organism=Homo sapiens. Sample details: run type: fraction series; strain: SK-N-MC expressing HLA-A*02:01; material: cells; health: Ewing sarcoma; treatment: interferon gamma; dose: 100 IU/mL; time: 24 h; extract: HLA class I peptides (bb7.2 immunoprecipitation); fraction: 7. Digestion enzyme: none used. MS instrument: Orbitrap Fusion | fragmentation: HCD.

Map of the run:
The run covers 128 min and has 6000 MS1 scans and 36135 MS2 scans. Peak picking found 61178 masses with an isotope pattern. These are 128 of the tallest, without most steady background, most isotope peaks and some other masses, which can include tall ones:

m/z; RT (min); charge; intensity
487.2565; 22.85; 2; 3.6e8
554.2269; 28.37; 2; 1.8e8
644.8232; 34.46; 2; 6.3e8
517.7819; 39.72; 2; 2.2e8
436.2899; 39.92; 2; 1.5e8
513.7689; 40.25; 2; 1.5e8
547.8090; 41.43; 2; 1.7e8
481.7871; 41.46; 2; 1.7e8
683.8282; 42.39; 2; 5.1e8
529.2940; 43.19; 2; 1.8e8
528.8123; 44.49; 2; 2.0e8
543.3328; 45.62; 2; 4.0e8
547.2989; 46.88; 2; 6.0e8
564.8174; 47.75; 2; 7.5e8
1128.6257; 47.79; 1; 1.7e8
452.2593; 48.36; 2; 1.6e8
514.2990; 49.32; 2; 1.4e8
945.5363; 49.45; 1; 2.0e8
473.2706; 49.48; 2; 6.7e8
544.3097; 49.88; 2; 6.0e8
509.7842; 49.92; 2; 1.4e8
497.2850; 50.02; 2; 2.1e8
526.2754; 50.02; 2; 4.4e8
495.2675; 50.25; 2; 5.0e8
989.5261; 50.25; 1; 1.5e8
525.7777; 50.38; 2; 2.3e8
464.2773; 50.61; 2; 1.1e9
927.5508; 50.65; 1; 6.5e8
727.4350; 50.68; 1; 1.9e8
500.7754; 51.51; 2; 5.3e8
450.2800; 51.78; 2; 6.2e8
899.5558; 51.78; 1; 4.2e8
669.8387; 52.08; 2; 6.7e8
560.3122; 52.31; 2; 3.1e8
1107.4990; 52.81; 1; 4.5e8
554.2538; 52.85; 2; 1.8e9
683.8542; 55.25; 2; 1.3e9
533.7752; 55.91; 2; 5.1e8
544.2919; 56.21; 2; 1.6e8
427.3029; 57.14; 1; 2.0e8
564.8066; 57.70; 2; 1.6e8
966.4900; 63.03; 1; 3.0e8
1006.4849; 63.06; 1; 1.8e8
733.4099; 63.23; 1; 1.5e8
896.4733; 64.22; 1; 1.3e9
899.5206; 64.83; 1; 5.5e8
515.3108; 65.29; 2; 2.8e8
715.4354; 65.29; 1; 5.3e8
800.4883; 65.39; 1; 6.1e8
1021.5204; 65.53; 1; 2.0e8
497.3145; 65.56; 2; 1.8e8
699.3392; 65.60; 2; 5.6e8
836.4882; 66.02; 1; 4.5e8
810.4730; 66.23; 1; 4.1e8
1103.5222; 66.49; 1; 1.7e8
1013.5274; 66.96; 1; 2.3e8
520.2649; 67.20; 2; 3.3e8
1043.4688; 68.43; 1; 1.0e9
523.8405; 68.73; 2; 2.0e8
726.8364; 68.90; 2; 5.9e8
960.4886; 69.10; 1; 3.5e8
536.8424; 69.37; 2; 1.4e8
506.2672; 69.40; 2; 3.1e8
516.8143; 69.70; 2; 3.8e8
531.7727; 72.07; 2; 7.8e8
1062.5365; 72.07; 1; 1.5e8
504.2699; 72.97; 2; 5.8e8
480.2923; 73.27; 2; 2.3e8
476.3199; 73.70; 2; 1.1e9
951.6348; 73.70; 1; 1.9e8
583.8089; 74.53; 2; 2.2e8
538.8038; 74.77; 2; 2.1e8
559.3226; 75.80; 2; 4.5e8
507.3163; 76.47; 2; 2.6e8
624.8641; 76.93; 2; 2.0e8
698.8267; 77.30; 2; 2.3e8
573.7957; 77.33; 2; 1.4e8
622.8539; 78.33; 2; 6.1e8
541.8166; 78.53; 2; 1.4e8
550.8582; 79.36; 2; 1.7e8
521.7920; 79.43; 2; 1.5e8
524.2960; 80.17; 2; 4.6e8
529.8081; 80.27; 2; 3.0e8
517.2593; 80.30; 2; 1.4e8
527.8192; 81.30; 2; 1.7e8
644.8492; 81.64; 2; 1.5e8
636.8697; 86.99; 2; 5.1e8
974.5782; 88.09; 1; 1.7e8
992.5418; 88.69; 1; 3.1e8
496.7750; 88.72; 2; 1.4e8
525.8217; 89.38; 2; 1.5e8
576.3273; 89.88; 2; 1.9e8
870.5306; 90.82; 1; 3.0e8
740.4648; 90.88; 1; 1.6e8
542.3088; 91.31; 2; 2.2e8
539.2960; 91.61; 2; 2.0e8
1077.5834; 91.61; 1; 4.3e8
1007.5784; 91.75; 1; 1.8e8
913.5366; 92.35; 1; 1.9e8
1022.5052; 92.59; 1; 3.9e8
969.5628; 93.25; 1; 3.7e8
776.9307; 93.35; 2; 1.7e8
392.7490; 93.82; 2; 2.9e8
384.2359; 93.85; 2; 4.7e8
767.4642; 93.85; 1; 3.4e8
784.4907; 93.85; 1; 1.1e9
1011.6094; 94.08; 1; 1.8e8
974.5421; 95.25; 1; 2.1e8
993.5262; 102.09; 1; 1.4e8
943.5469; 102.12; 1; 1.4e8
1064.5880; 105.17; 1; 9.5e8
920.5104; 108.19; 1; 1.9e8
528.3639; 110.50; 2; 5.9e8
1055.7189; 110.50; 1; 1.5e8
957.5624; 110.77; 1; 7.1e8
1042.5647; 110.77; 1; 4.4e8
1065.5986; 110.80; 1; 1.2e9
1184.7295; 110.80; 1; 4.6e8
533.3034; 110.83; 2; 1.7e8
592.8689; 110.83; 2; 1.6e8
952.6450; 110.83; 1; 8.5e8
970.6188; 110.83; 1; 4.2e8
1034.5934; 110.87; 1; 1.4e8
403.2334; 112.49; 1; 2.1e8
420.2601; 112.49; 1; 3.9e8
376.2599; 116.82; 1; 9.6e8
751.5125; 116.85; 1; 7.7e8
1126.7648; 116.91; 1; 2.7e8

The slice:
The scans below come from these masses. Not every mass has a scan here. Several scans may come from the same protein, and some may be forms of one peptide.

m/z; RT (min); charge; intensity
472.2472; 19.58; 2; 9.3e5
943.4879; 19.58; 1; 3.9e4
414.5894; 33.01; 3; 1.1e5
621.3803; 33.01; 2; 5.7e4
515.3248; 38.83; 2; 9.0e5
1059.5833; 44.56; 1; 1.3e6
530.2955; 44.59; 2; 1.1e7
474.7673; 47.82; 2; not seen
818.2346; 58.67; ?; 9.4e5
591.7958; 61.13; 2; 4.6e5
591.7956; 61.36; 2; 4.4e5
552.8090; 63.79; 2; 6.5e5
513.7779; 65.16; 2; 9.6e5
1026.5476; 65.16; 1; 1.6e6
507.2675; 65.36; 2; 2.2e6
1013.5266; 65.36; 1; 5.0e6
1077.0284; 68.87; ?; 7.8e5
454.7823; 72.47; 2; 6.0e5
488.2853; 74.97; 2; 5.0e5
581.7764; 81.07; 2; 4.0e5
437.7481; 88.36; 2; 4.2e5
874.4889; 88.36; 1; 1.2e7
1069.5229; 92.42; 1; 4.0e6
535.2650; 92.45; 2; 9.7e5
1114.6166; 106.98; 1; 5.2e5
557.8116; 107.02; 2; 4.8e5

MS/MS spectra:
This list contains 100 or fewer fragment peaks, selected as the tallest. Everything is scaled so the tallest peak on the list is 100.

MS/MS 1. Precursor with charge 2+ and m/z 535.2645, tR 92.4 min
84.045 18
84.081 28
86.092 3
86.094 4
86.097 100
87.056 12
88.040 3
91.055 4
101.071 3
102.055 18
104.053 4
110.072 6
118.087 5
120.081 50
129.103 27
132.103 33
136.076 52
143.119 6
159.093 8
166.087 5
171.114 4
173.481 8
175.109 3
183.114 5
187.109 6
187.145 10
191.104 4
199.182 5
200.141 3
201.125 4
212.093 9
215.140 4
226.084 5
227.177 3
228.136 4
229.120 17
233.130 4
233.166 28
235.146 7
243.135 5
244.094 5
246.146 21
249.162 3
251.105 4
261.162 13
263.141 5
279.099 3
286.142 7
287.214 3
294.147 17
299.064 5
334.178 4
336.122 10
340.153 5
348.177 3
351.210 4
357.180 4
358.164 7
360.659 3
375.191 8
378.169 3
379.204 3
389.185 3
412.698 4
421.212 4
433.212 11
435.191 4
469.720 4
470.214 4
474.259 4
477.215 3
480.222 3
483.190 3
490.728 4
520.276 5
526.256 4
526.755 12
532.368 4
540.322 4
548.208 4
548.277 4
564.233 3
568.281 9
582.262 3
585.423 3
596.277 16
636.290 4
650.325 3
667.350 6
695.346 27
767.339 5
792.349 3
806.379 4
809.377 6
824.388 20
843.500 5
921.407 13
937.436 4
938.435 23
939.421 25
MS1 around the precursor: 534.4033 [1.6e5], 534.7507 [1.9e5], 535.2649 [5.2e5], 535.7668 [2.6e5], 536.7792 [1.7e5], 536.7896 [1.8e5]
Likeliest peptide: FLGDYVENL [99%]
Source protein: Intermembrane lipid transfer protein VPS13C (VPS13C, Q709C8)
Peak labels: 86.097 Imm-L/I | 136.076 Imm-Y | 120.081 Imm-F | 132.103 y1 | 233.166 a2 | 695.346 b6 | 938.435 b8 | 246.146 y2 | 824.388 b7 | 102.055 Imm-E | 84.045 Imm-E-H2O | 229.120 y2-NH3 | 596.277 b5 | 261.162 b2 | 921.407 b8-NH3 | 87.056 Imm-N | 526.755 precursor-NH3++ | 433.212 b4 | 336.122 internal GDY | 568.281 a5 | 375.191 y3 | 286.142 internal LGD | 235.146 internal YV-CO | 358.164 y3-NH3 | 809.377 y7 | 667.350 a6 | 143.119 internal LG-CO | 226.084 internal EN-H2O | 263.141 internal YV | 244.094 internal EN | 228.136 y2-H2O | 357.180 y3-H2O | 435.191 internal GDYV | 474.259 y4 | 171.114 internal LG | 251.105 internal DY-CO | 806.379 b7-H2O | 792.349 y7-NH3 | 279.099 internal DY | 88.040 Imm-D | 378.169 internal DYV

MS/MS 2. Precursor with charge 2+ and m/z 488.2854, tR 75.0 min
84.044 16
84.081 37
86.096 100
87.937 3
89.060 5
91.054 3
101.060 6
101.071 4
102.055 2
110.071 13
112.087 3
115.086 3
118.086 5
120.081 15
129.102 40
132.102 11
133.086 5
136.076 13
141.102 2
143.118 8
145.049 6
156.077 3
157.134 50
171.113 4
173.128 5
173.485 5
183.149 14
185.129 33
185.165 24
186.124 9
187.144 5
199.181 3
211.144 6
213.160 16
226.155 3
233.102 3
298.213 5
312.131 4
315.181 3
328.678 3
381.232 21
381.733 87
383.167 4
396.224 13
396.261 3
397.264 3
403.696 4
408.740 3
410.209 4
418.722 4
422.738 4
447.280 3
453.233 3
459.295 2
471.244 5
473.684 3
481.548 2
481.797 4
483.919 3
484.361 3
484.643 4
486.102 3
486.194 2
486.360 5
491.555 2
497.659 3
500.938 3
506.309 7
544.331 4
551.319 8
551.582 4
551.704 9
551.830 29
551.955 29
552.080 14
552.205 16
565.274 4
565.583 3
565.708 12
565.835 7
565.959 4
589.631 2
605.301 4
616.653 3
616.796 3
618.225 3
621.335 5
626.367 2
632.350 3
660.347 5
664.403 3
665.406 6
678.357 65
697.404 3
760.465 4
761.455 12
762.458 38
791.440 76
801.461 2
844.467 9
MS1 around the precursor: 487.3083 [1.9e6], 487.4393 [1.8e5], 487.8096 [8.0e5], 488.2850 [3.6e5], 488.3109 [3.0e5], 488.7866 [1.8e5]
Likeliest peptide: ALLGDRAFL [99%]
Source protein: Deubiquitinating protein VCPIP1 (VCPIP1, Q96JH7)
Peak labels: 86.096 Imm-L/I | 791.440 y7 | 678.357 y6 | 157.134 a2 | 185.129 b2 | 120.081 Imm-F | 396.224 y7++ | 132.102 y1 | 844.467 b8 | 506.309 y4 | 621.335 y5 | 298.213 b3 | 660.347 y6-H2O | 422.738 b8++ | 112.087 Imm-R-NH3 | 697.404 b7 | 626.367 b6

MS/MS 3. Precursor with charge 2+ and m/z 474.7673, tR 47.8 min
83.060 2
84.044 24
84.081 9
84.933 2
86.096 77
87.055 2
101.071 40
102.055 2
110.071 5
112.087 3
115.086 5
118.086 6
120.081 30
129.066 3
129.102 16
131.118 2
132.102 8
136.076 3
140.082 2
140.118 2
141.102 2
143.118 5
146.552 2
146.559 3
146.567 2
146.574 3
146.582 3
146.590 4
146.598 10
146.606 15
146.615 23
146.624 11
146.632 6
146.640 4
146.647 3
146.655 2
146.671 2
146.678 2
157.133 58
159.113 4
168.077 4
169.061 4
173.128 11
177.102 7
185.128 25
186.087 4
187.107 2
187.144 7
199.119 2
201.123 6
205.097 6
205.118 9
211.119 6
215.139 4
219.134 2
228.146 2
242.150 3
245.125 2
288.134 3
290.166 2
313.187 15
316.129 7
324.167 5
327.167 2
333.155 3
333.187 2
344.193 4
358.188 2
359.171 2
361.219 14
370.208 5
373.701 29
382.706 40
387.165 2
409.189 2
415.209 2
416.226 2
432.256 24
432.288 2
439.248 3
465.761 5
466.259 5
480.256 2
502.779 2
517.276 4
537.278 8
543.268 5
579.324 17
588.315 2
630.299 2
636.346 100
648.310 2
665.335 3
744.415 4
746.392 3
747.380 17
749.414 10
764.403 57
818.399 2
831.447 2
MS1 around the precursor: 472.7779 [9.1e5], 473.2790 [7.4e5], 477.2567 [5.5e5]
Likeliest peptide: ALQGFARSV [99%]
Source protein: Transcription factor MafF (MAFF, Q9ULX9)
Peak labels: 636.346 y6 | 86.096 Imm-L/I | 157.133 a2 | 764.403 y7 | 101.071 Imm-Q | 382.706 y7++ | 120.081 Imm-F | 373.701 y7-H2O++ | 185.128 b2 | 432.256 y4 | 84.044 Imm-Q-NH3 | 579.324 y5 | 747.380 y7-NH3 | 313.187 b3 | 361.219 y3 | 205.118 y2 | 177.102 internal GF-CO | 205.097 internal GF | 118.086 y1 | 466.259 precursor-H2O++ M+1 | 465.761 precursor-H2O++ | 370.208 b4 | 186.087 internal QG | 744.415 b7 | 344.193 y3-NH3 | 517.276 b5 | 746.392 y7-H2O | 242.150 internal LQ | 439.248 y8++ | 112.087 Imm-R-NH3 | 333.155 internal QGF | 588.315 b6 | 187.107 y2-H2O | 290.166 y5++ | 416.226 b8++ | 228.146 internal AR | 831.447 b8

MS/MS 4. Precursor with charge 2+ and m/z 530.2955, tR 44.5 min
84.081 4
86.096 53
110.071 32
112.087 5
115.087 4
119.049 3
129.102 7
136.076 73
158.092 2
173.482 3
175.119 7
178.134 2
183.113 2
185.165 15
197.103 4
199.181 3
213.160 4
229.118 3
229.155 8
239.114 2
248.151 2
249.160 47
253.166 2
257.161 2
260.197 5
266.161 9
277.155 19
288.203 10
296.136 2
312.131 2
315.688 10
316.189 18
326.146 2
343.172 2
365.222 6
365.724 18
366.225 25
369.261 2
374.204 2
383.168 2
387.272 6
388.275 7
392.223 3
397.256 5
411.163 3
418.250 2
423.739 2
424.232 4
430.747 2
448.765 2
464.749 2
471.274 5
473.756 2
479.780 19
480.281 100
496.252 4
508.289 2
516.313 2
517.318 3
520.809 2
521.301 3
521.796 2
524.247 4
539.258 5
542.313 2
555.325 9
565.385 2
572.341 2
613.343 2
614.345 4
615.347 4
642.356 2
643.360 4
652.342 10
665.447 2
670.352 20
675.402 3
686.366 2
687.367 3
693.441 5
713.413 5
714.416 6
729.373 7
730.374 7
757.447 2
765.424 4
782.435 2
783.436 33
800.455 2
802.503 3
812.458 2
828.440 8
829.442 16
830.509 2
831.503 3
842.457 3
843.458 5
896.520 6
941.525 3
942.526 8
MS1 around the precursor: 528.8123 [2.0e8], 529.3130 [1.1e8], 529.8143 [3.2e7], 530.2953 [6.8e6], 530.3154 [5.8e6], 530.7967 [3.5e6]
Likeliest peptide: YLIDGTHKI [99%]
Source protein: Glutathione S-transferase Mu 2 (GSTM2, P28161)
Peak labels: 136.076 Imm-Y | 86.096 Imm-L/I | 249.160 a2 | 783.436 y7 | 110.071 Imm-H | 670.352 y6 | 277.155 b2 | 652.342 y6-H2O | 555.325 y5 | 896.520 y8 | 397.256 y3 | 260.197 y2 | 84.081 Imm-K-NH3 | 424.232 internal GTHK | 765.424 y7-H2O | 392.223 y7++ | 411.163 internal DGTH | 448.765 y8++ | 296.136 internal GTH | 464.749 b8++

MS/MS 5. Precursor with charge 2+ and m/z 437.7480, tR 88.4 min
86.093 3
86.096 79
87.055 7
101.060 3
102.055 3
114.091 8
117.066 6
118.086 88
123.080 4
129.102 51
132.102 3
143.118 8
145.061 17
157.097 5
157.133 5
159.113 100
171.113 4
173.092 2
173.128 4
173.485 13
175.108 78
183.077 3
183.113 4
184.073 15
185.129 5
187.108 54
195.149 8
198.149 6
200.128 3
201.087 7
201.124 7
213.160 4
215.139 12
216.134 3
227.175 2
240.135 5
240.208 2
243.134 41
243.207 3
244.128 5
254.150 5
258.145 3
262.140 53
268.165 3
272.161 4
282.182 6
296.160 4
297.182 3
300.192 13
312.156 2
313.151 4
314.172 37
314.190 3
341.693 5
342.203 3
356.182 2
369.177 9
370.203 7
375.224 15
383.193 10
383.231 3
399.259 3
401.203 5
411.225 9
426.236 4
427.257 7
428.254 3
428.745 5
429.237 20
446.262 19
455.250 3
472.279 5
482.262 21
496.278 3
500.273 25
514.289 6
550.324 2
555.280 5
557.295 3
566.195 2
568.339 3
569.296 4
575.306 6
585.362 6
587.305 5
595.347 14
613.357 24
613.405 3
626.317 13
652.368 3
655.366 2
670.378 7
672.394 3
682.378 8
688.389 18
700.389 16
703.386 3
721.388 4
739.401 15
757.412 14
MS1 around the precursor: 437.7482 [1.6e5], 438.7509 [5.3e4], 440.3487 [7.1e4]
Likeliest peptide: SVLEALSGV [99%]
Source protein: Interferon-induced GTP-binding protein Mx2 (MX2, P20592) (or a close relative)
Peak labels: 159.113 a2 | 118.086 y1 | 86.096 Imm-L/I | 175.108 y2 | 187.108 b2 | 262.140 y3 | 243.134 internal LE | 314.172 internal LEA | 500.273 b5 | 613.357 b6 | 482.262 b5-H2O | 429.237 b4 | 446.262 y5 | 688.389 y7 | 145.061 internal SG | 700.389 b7 | 739.401 b8-H2O | 375.224 y4 | 757.412 b8 | 595.347 b6-H2O | 300.192 b3 | 215.139 internal LE-CO | 411.225 b4-H2O | 682.378 b7-H2O | 201.124 internal LS | 427.257 internal LEAL | 201.087 internal EA | 670.378 y7-H2O | 282.182 b3-H2O | 117.066 internal SG-CO | 585.362 a6 | 575.306 y6 | 401.203 internal EALS | 428.745 precursor-H2O++ | 157.097 y2-H2O | 472.279 a5 | 244.128 y3-H2O | 254.150 internal ALS-H2O | 185.129 internal AL | 157.133 internal AL-CO | 240.135 internal LSG-H2O | 272.161 internal ALS | 296.160 internal LEA-H2O | 213.160 internal VL | 183.113 internal LS-H2O | 173.128 internal LS-CO | 342.203 internal VLE | 258.145 internal LSG | 428.254 y5-H2O | 102.055 Imm-E | 183.077 internal EA-H2O | 672.394 a7 | 557.295 y6-H2O | 173.092 internal EA-CO

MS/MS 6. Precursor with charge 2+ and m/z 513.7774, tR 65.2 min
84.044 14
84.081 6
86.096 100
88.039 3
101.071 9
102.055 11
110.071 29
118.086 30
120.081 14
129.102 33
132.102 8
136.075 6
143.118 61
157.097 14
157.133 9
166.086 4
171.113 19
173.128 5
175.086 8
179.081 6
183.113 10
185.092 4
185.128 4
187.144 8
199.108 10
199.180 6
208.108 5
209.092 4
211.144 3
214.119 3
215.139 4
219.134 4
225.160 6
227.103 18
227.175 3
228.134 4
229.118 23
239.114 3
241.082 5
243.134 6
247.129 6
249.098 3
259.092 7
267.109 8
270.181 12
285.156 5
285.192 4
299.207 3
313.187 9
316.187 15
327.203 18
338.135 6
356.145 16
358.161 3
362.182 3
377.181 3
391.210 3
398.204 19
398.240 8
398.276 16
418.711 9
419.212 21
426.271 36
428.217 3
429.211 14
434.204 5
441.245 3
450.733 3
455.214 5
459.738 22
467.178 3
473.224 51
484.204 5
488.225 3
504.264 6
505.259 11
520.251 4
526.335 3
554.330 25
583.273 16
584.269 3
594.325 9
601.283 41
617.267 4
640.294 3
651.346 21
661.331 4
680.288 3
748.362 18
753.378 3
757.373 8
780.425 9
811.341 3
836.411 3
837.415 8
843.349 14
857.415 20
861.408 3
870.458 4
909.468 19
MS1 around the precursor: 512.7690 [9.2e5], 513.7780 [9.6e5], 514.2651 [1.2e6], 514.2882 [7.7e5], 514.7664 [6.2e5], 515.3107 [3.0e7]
Likeliest peptide: GVIGVQPEEV [99%]
Source protein: Deubiquitinating protein VCPIP1 (VCPIP1, Q96JH7)
Peak labels: 86.096 Imm-L/I | 143.118 internal IG-CO | 473.224 y4 | 601.283 y5 | 426.271 b5 | 129.102 a2 | 118.086 y1 | 554.330 b6 | 229.118 y2-H2O | 909.468 b9 | 171.113 internal IG | 227.103 internal PE | 327.203 b4 | 398.276 a5 | 583.273 y5-H2O | 356.145 internal PEE | 157.097 b2 | 84.044 Imm-E-H2O | 270.181 b3 | 505.259 precursor-NH3++ | 102.055 Imm-E | 199.108 internal PE-CO | 780.425 b8 | 101.071 Imm-Q | 398.240 internal IGVQ | 757.373 y7 | 259.092 internal EE | 247.129 y2 | 338.135 internal PEE-H2O | 285.156 internal GVQ | 484.204 internal QPEE | 241.082 internal EE-H2O | 455.214 y4-H2O | 209.092 internal PE-H2O | 228.134 internal VQ | 870.458 y8 | 526.335 a6 | 358.161 y3-H2O | 299.207 a4

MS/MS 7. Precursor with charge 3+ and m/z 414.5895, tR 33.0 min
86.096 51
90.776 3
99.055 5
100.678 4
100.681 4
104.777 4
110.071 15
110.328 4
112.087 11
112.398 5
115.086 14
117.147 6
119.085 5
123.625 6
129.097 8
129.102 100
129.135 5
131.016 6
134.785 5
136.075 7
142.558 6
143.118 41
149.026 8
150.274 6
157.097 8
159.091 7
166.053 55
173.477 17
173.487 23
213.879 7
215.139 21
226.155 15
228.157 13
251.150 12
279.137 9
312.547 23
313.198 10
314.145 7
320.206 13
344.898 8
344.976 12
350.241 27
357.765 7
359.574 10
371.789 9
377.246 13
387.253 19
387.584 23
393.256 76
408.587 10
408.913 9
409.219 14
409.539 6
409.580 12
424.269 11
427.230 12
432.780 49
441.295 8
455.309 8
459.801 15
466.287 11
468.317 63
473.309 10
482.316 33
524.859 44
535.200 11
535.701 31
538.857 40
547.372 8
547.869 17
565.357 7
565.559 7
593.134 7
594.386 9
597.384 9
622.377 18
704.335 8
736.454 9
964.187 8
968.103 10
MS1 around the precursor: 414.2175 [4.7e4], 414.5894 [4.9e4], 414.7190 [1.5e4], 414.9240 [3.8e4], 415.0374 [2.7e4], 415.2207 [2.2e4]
Likeliest peptide: GVRAVRPKVLM[Oxidation] [95%]
Source protein: Large ribosomal subunit protein eL34 (RPL34, P49207)
Peak labels: 129.102 a2 | 393.256 precursor-CH4SO+++ | 166.053 y1 | 86.096 Imm-L/I | 432.780 b8++ | 538.857 b10++ | 482.316 b9++ | 215.139 y2-CH4SO | 622.377 b6-NH3 | 320.206 b6++ | 112.087 Imm-R-NH3 | 424.269 b8-NH3++ | 313.198 b3 | 408.587 precursor-H2O+++ | 473.309 b9-H2O++ | 279.137 y2 | 408.913 precursor-NH3+++ | 736.454 b7 | 157.097 b2

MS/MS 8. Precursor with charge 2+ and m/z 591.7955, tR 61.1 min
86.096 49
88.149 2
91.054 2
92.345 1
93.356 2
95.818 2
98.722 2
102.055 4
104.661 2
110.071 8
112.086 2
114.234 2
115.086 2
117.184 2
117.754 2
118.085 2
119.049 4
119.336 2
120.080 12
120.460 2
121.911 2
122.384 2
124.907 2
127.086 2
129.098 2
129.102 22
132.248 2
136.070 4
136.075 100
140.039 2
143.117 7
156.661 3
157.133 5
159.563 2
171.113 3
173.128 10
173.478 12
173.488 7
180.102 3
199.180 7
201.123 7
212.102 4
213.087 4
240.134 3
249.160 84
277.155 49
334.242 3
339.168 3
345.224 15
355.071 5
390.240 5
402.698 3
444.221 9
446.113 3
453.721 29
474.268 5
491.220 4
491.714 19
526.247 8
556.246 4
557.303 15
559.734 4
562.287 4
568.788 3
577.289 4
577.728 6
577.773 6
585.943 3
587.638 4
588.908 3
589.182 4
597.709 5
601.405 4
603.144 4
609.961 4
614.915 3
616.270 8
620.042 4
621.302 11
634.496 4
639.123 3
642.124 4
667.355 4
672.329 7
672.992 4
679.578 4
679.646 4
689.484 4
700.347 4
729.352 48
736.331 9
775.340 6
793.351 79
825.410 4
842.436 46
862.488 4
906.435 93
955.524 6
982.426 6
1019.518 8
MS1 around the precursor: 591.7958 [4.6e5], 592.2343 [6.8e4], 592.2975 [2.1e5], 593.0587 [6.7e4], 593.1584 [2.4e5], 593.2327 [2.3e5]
Likeliest peptide: YLLGDM[Oxidation]EGRL [99%]
Source protein: DNA damage-binding protein 1 (DDB1, Q16531)
Peak labels: 136.075 Imm-Y | 906.435 y8 | 249.160 a2 | 793.351 y7 | 86.096 Imm-L/I | 277.155 b2 | 729.352 y7-CH4SO | 842.436 y8-CH4SO | 453.721 y8++ | 557.303 y5-CH4SO | 345.224 y3 | 621.302 y5 | 736.331 y6 | 526.247 b9++ | 1019.518 y9 | 143.117 internal LG-CO | 672.329 y6-CH4SO | 955.524 y9-CH4SO | 775.340 y7-H2O | 390.240 b3 | 474.268 y4 | 562.287 b5 | 102.055 Imm-E | 171.113 internal LG | 112.086 Imm-R-NH3

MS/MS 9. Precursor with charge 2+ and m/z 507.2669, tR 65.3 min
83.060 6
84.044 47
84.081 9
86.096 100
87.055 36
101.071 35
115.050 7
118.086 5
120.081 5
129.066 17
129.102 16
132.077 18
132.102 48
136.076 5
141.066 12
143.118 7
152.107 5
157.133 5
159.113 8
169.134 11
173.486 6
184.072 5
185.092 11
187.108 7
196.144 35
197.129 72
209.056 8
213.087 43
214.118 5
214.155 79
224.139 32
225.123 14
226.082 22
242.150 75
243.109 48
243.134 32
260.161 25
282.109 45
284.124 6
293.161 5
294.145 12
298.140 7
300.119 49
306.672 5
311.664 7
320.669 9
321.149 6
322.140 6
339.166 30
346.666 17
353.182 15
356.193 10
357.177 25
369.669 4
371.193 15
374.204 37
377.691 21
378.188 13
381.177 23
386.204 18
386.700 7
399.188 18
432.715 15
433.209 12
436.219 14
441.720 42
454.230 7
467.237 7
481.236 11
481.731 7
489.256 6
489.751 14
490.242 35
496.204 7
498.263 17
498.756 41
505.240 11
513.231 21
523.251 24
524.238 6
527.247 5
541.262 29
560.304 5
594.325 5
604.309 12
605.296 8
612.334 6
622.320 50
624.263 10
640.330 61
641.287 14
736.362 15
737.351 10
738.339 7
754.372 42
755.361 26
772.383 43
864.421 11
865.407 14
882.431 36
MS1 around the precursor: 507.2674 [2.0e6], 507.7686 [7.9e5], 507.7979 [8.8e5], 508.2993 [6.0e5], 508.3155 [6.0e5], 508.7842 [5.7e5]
Likeliest peptide: QLPDSVNQL [99%]
Source protein: Transmembrane protein 214 (TMEM214, Q6NUQ4)
Peak labels: 86.096 Imm-L/I | 214.155 a2 | 242.150 b2 | 640.330 b6 | 622.320 b6-H2O | 300.119 internal PDS | 243.109 internal NQ | 132.102 y1 | 84.044 Imm-Q-NH3 | 282.109 internal PDS-H2O | 213.087 internal PD | 772.383 y7 | 754.372 b7 | 498.756 precursor-NH3++ | 374.204 y3 | 87.055 Imm-N | 882.431 b8 | 101.071 a1 | 243.134 y2-NH3 | 224.139 b2-H2O | 541.262 b5 | 755.361 y7-NH3 | 260.161 y2 | 357.177 y3-NH3 | 523.251 b5-H2O | 513.231 internal PDSVN | 399.188 internal PDSV | 498.263 precursor-H2O++ | 736.362 b7-H2O | 641.287 internal PDSVNQ | 436.219 b4-H2O | 225.123 b2-NH3 | 865.407 b8-NH3 | 864.421 b8-H2O | 185.092 internal PD-CO | 356.193 y3-H2O | 737.351 b7-NH3 | 159.113 internal SV-CO | 187.108 internal SV | 454.230 b4 | 524.238 b5-NH3 | 612.334 a6 | 560.304 y5 | 214.118 internal VN

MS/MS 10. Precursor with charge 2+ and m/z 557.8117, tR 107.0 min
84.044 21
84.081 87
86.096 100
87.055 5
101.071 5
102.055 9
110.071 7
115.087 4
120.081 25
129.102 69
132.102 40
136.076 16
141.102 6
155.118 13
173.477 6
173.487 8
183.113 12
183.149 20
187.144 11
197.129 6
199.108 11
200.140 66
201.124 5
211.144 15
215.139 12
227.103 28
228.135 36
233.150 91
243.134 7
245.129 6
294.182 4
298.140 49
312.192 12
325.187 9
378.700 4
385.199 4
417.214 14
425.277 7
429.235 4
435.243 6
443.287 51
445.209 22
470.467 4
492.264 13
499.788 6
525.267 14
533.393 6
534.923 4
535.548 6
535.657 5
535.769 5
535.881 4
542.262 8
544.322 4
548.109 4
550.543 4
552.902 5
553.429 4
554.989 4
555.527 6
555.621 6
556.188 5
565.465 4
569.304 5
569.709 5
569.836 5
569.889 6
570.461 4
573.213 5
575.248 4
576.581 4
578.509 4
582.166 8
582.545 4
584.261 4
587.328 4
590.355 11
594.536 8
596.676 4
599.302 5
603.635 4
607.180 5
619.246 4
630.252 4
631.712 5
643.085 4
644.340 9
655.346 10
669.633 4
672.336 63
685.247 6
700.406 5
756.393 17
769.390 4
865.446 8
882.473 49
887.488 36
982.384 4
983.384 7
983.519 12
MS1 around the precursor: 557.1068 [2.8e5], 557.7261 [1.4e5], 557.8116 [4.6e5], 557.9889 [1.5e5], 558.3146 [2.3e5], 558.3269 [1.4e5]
Likeliest peptide: NLPEAFPITL [99%]
Source protein: Deubiquitinating protein VCPIP1 (VCPIP1, Q96JH7)
Peak labels: 86.096 Imm-L/I | 233.150 y2 | 200.140 a2 | 672.336 b6 | 443.287 y4 | 298.140 internal PEA | 882.473 b8 | 132.102 y1 | 228.135 b2 | 887.488 y8 | 227.103 internal PE | 120.081 Imm-F | 445.209 internal PEAF | 84.044 Imm-E-H2O | 183.149 internal LP-CO | 211.144 internal LP | 525.267 b5 | 215.139 y2-H2O | 312.192 internal PIT | 983.519 b9 | 199.108 internal PE-CO | 590.355 y5 | 655.346 internal PEAFPI | 644.340 a6 | 102.055 Imm-E | 325.187 b3 | 542.262 internal PEAFP | 865.446 b8-NH3 | 425.277 y4-H2O | 245.129 internal FP | 87.055 a1 | 769.390 b7 | 294.182 internal PIT-H2O

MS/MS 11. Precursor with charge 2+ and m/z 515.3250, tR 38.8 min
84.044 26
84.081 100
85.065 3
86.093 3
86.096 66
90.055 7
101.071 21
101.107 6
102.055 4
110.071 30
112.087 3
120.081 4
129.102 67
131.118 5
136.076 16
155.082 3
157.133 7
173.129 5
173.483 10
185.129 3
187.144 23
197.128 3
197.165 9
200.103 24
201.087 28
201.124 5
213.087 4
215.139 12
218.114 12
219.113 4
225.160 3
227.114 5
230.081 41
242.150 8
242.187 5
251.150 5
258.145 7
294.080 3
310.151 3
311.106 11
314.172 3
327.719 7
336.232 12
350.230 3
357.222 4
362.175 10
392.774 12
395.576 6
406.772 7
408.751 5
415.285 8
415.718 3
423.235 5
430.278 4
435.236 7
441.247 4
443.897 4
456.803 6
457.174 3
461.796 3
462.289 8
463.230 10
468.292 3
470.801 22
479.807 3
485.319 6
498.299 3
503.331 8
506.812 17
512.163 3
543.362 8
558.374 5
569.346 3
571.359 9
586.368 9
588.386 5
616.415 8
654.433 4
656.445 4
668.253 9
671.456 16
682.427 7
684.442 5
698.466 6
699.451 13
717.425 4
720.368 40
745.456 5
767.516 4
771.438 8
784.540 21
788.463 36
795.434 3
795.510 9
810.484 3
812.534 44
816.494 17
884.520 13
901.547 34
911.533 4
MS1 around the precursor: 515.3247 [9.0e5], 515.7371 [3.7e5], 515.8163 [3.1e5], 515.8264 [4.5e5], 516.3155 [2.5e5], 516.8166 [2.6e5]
Likeliest peptide: KLSRTILQA [99%]
Source protein: Intermembrane lipid transfer protein VPS13C (VPS13C, Q709C8)
Peak labels: 84.081 Imm-K-NH3 | 86.096 Imm-L/I | 812.534 b7 | 788.463 y7 | 901.547 y8 | 201.087 y2-NH3 | 84.044 Imm-Q-NH3 | 200.103 y2-H2O | 470.801 b8++ | 101.071 Imm-Q | 784.540 a7 | 506.812 precursor-NH3++ | 671.456 a6 | 699.451 b6 | 884.520 y8-NH3 | 218.114 y2 | 795.510 b7-NH3 | 586.368 b5 | 462.289 b8-NH3++ | 771.438 y7-NH3 | 406.772 b7++ | 682.427 b6-NH3 | 90.055 y1 | 101.107 a1 | 485.319 b4 | 558.374 a5 | 242.187 b2 | 357.222 internal LSR | 314.172 y3-NH3 | 225.160 b2-NH3 | 461.796 b8-H2O++ | 112.087 Imm-R-NH3 | 350.230 b6++ | 468.292 b4-NH3 | 569.346 b5-NH3

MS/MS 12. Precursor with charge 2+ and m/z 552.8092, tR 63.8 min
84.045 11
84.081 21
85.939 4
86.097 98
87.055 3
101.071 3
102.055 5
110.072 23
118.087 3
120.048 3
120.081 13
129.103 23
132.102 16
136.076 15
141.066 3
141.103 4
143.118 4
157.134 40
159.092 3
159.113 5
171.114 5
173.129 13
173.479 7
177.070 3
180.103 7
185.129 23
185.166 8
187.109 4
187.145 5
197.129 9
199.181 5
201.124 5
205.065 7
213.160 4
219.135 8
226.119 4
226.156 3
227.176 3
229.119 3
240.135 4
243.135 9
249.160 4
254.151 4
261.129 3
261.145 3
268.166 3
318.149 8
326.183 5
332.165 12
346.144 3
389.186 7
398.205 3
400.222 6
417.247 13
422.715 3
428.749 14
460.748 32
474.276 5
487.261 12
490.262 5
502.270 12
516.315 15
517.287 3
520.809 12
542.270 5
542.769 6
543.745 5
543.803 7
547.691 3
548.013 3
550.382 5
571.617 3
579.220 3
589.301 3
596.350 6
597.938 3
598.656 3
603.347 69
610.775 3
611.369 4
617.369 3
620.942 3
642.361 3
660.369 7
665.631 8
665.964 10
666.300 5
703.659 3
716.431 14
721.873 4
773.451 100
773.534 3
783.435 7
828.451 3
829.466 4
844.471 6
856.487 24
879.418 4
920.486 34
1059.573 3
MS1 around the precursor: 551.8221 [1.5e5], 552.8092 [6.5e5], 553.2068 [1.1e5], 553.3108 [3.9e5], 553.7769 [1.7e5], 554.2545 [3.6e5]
Likeliest peptide: ALM[Oxidation]GLSVREL [99%]
Source protein: Transcription factor MafF (MAFF, Q9ULX9)
Peak labels: 773.451 y7 | 86.097 Imm-L/I | 603.347 y5 | 157.134 a2 | 920.486 y8 | 460.748 y8++ | 856.487 y8-CH4SO | 185.129 b2 | 132.102 y1 | 516.315 y4 | 428.749 y8-CH4SO++ | 716.431 y6 | 173.129 internal LS-CO | 417.247 y3 | 520.809 precursor-CH4SO++ | 332.165 b3 | 502.270 b5 | 487.261 b9++ | 84.045 Imm-E-H2O | 243.135 y2-H2O | 318.149 internal LM[Oxidation]G | 205.065 internal M[Oxidation]G | 389.186 b4 | 543.803 precursor-H2O++ | 400.222 y3-NH3 | 844.471 b8 | 474.276 a5 | 171.114 internal GL | 201.124 internal LS | 159.113 internal SV-CO | 102.055 Imm-E | 187.109 internal SV | 143.118 internal GL-CO | 517.287 y9++ | 177.070 internal M[Oxidation]G-CO | 589.301 b6 | 261.129 internal LM[Oxidation] | 268.166 b3-CH4SO | 261.145 y2

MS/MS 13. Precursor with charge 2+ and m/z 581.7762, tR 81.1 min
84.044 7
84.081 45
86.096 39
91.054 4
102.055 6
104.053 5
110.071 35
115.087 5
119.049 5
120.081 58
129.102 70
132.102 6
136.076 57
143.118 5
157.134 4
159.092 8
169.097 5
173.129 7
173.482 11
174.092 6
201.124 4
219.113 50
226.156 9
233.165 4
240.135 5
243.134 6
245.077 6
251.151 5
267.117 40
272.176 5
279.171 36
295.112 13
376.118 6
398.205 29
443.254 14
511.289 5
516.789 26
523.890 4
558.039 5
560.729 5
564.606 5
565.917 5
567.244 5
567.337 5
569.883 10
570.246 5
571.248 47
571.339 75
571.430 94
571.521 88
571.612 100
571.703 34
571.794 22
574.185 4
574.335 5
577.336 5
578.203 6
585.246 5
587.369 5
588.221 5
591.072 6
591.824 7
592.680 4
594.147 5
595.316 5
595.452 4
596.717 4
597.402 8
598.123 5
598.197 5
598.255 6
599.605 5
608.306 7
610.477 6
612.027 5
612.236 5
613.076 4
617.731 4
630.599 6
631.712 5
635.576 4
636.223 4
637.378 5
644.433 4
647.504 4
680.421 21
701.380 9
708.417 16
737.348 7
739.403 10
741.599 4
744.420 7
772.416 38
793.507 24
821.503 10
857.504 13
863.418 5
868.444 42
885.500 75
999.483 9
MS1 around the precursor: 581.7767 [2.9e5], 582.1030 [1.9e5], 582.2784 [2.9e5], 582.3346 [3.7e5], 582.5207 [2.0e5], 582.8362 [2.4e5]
Likeliest peptide: FM[Oxidation]EEVLEHL [95%]
Source protein: Coiled-coil domain-containing protein 112 (CCDC112, Q8NEF3)
Peak labels: 120.081 Imm-F | 868.444 y7 | 267.117 a2 | 86.096 Imm-L/I | 110.071 Imm-H | 398.205 y3 | 295.112 b2 | 739.403 y6 | 84.044 Imm-E-H2O | 102.055 Imm-E | 132.102 y1 | 104.053 Imm-M | 511.289 y4 | 251.151 y2-H2O

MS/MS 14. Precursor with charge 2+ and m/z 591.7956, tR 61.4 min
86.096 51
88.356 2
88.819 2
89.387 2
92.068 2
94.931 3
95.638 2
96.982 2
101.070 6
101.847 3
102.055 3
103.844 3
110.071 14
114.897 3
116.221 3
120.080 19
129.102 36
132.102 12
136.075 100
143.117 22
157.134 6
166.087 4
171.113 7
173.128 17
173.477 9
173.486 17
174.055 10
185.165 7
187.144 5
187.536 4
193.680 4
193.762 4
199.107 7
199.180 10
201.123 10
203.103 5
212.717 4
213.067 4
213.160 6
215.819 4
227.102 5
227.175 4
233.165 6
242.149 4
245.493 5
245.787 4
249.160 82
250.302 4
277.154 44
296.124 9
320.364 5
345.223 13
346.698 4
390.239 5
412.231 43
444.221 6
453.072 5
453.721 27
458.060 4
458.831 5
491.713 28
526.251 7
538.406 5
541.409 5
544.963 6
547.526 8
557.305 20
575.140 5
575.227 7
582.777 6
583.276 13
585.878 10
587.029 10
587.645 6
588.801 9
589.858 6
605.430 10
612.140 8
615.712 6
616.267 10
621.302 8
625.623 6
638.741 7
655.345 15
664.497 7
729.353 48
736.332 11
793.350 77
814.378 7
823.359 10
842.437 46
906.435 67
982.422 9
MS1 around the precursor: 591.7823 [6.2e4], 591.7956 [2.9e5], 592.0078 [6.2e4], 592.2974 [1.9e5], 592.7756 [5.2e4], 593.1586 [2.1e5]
The same precursor as scan 8 and at about the same time. Recurring here: that scan's b3, b9++, y3, y5, y6, y7, y8 and y8++.
Likeliest peptide: YLLGDM[Oxidation]EGRL [99%]
Source protein: DNA damage-binding protein 1 (DDB1, Q16531)
Peak labels: 136.075 Imm-Y | 249.160 a2 | 793.350 y7 | 906.435 y8 | 86.096 Imm-L/I | 729.353 y7-CH4SO | 842.437 y8-CH4SO | 277.154 b2 | 453.721 y8++ | 143.117 internal LG-CO | 557.305 y5-CH4SO | 583.276 precursor-NH3++ | 345.223 y3 | 132.102 y1 | 736.332 y6 | 199.180 internal LL-CO | 621.302 y5 | 526.251 b9++ | 171.113 internal LG | 390.239 b3 | 227.175 internal LL | 102.055 Imm-E

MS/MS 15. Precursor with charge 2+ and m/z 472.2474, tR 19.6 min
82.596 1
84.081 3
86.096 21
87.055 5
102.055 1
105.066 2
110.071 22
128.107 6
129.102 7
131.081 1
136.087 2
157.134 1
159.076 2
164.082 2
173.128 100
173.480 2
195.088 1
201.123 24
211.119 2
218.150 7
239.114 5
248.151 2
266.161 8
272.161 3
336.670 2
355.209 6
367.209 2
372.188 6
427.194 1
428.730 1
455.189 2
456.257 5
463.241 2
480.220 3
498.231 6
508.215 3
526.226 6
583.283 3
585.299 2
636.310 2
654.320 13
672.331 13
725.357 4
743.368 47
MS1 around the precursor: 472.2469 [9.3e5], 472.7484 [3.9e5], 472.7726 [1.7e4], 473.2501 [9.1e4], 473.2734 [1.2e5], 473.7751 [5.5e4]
Likeliest peptide: SIASETHKA [99%]
Source protein: Poly(U)-binding-splicing factor PUF60 (PUF60, Q9UHX1)
Peak labels: 173.128 a2 | 743.368 y7 | 201.123 b2 | 110.071 Imm-H | 86.096 Imm-L/I | 654.320 y6-H2O | 672.331 y6 | 266.161 internal HK | 218.150 y2 | 372.188 y7++ | 355.209 y3 | 239.114 internal TH | 456.257 y4 | 725.357 y7-H2O | 272.161 b3 | 84.081 Imm-K-NH3 | 367.209 internal THK | 585.299 y5 | 463.241 precursor-H2O++ | 211.119 internal TH-CO | 455.189 internal SETH | 159.076 internal AS | 336.670 y6++ | 131.081 internal AS-CO | 102.055 Imm-E | 428.730 y8++

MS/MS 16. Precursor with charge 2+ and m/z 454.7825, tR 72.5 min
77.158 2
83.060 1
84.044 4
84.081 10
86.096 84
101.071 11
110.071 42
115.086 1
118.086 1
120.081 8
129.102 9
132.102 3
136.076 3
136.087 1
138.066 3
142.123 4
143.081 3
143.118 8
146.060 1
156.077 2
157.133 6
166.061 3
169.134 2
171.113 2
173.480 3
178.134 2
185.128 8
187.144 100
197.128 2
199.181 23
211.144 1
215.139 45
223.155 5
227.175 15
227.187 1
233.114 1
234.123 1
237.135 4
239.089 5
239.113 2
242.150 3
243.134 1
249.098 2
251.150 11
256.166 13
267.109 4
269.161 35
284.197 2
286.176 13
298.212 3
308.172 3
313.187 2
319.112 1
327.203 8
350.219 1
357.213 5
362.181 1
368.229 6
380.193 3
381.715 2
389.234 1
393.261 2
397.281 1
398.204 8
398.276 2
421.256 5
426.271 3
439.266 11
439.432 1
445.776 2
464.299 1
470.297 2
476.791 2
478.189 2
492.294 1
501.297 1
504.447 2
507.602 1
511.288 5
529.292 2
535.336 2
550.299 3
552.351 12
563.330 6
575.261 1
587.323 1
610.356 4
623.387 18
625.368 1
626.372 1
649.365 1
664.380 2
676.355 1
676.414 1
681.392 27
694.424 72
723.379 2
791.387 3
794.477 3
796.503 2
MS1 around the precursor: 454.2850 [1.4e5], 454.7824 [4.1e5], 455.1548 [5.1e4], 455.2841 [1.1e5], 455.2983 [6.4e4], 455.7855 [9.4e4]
Likeliest peptide: TLAAIAVHL [99%]
Source protein: Activity-dependent neuroprotector homeobox protein 2 (ADNP2, Q6IQ32)
Peak labels: 187.144 a2 | 86.096 Imm-L/I | 694.424 y7 | 215.139 b2 | 110.071 Imm-H | 269.161 y2 | 623.387 y6 | 256.166 internal LAA | 286.176 b3 | 552.351 y5 | 251.150 y2-H2O | 439.266 y4 | 143.118 internal AV-CO | 185.128 internal LA | 327.203 internal AAIA | 368.229 y3 | 157.133 internal LA-CO | 357.213 b4 | 421.256 y4-H2O | 237.135 internal VH | 132.102 y1 | 308.172 internal AVH | 143.081 internal AA | 197.128 b2-H2O | 171.113 internal AV | 445.776 precursor-H2O++ | 470.297 b5 | 284.197 internal IAV | 115.086 internal AA-CO | 350.219 y3-H2O | 389.234 b8++

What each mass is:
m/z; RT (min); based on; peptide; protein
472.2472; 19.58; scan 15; SIASETHKA; PUF60
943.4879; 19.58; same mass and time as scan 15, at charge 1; SIASETHKA; PUF60
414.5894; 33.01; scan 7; GVRAVRPKVLM[Oxidation]; RPL34
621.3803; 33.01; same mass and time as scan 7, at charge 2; GVRAVRPKVLM[Oxidation]; RPL34
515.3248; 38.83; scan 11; KLSRTILQA; VPS13C
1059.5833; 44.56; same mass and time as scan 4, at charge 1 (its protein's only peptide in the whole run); YLIDGTHKI; GSTM2 (rests on one peptide)
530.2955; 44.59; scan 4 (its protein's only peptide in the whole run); YLIDGTHKI; GSTM2 (rests on one peptide)
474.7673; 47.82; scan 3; ALQGFARSV; MAFF
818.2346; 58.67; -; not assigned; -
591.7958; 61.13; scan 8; YLLGDM[Oxidation]EGRL; DDB1
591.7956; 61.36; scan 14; YLLGDM[Oxidation]EGRL; DDB1
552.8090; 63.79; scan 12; ALM[Oxidation]GLSVREL; MAFF
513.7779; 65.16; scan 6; GVIGVQPEEV; VCPIP1
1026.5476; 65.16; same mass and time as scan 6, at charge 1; GVIGVQPEEV; VCPIP1
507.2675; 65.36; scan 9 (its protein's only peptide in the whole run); QLPDSVNQL; TMEM214 (rests on one peptide)
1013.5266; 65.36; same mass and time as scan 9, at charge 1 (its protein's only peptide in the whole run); QLPDSVNQL; TMEM214 (rests on one peptide)
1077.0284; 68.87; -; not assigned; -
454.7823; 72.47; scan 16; TLAAIAVHL; ADNP2
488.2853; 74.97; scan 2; ALLGDRAFL; VCPIP1
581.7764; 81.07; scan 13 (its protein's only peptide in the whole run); FM[Oxidation]EEVLEHL; CCDC112 (rests on one peptide)
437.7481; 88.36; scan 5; SVLEALSGV; MX2 (or a close relative)
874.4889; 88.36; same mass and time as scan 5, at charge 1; SVLEALSGV; MX2 (or a close relative)
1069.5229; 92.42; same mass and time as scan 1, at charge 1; FLGDYVENL; VPS13C
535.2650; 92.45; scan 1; FLGDYVENL; VPS13C
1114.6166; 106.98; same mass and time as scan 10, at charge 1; NLPEAFPITL; VCPIP1
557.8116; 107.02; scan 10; NLPEAFPITL; VCPIP1

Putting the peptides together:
- Scans 1 and 11: 2 peptides of Intermembrane lipid transfer protein VPS13C (VPS13C, Q709C8). These scans cover residues 14-22 and 1815-1823 of its 3753 residues.
- Scans 2, 6 and 10: 3 peptides of Deubiquitinating protein VCPIP1 (VCPIP1, Q96JH7). These scans cover residues 161-169, 444-453 and 587-596 of its 1222 residues.
- Scans 3 and 12: 2 peptides of Transcription factor MafF (MAFF, Q9ULX9). These scans cover residues 28-37 and 113-121 of its 164 residues.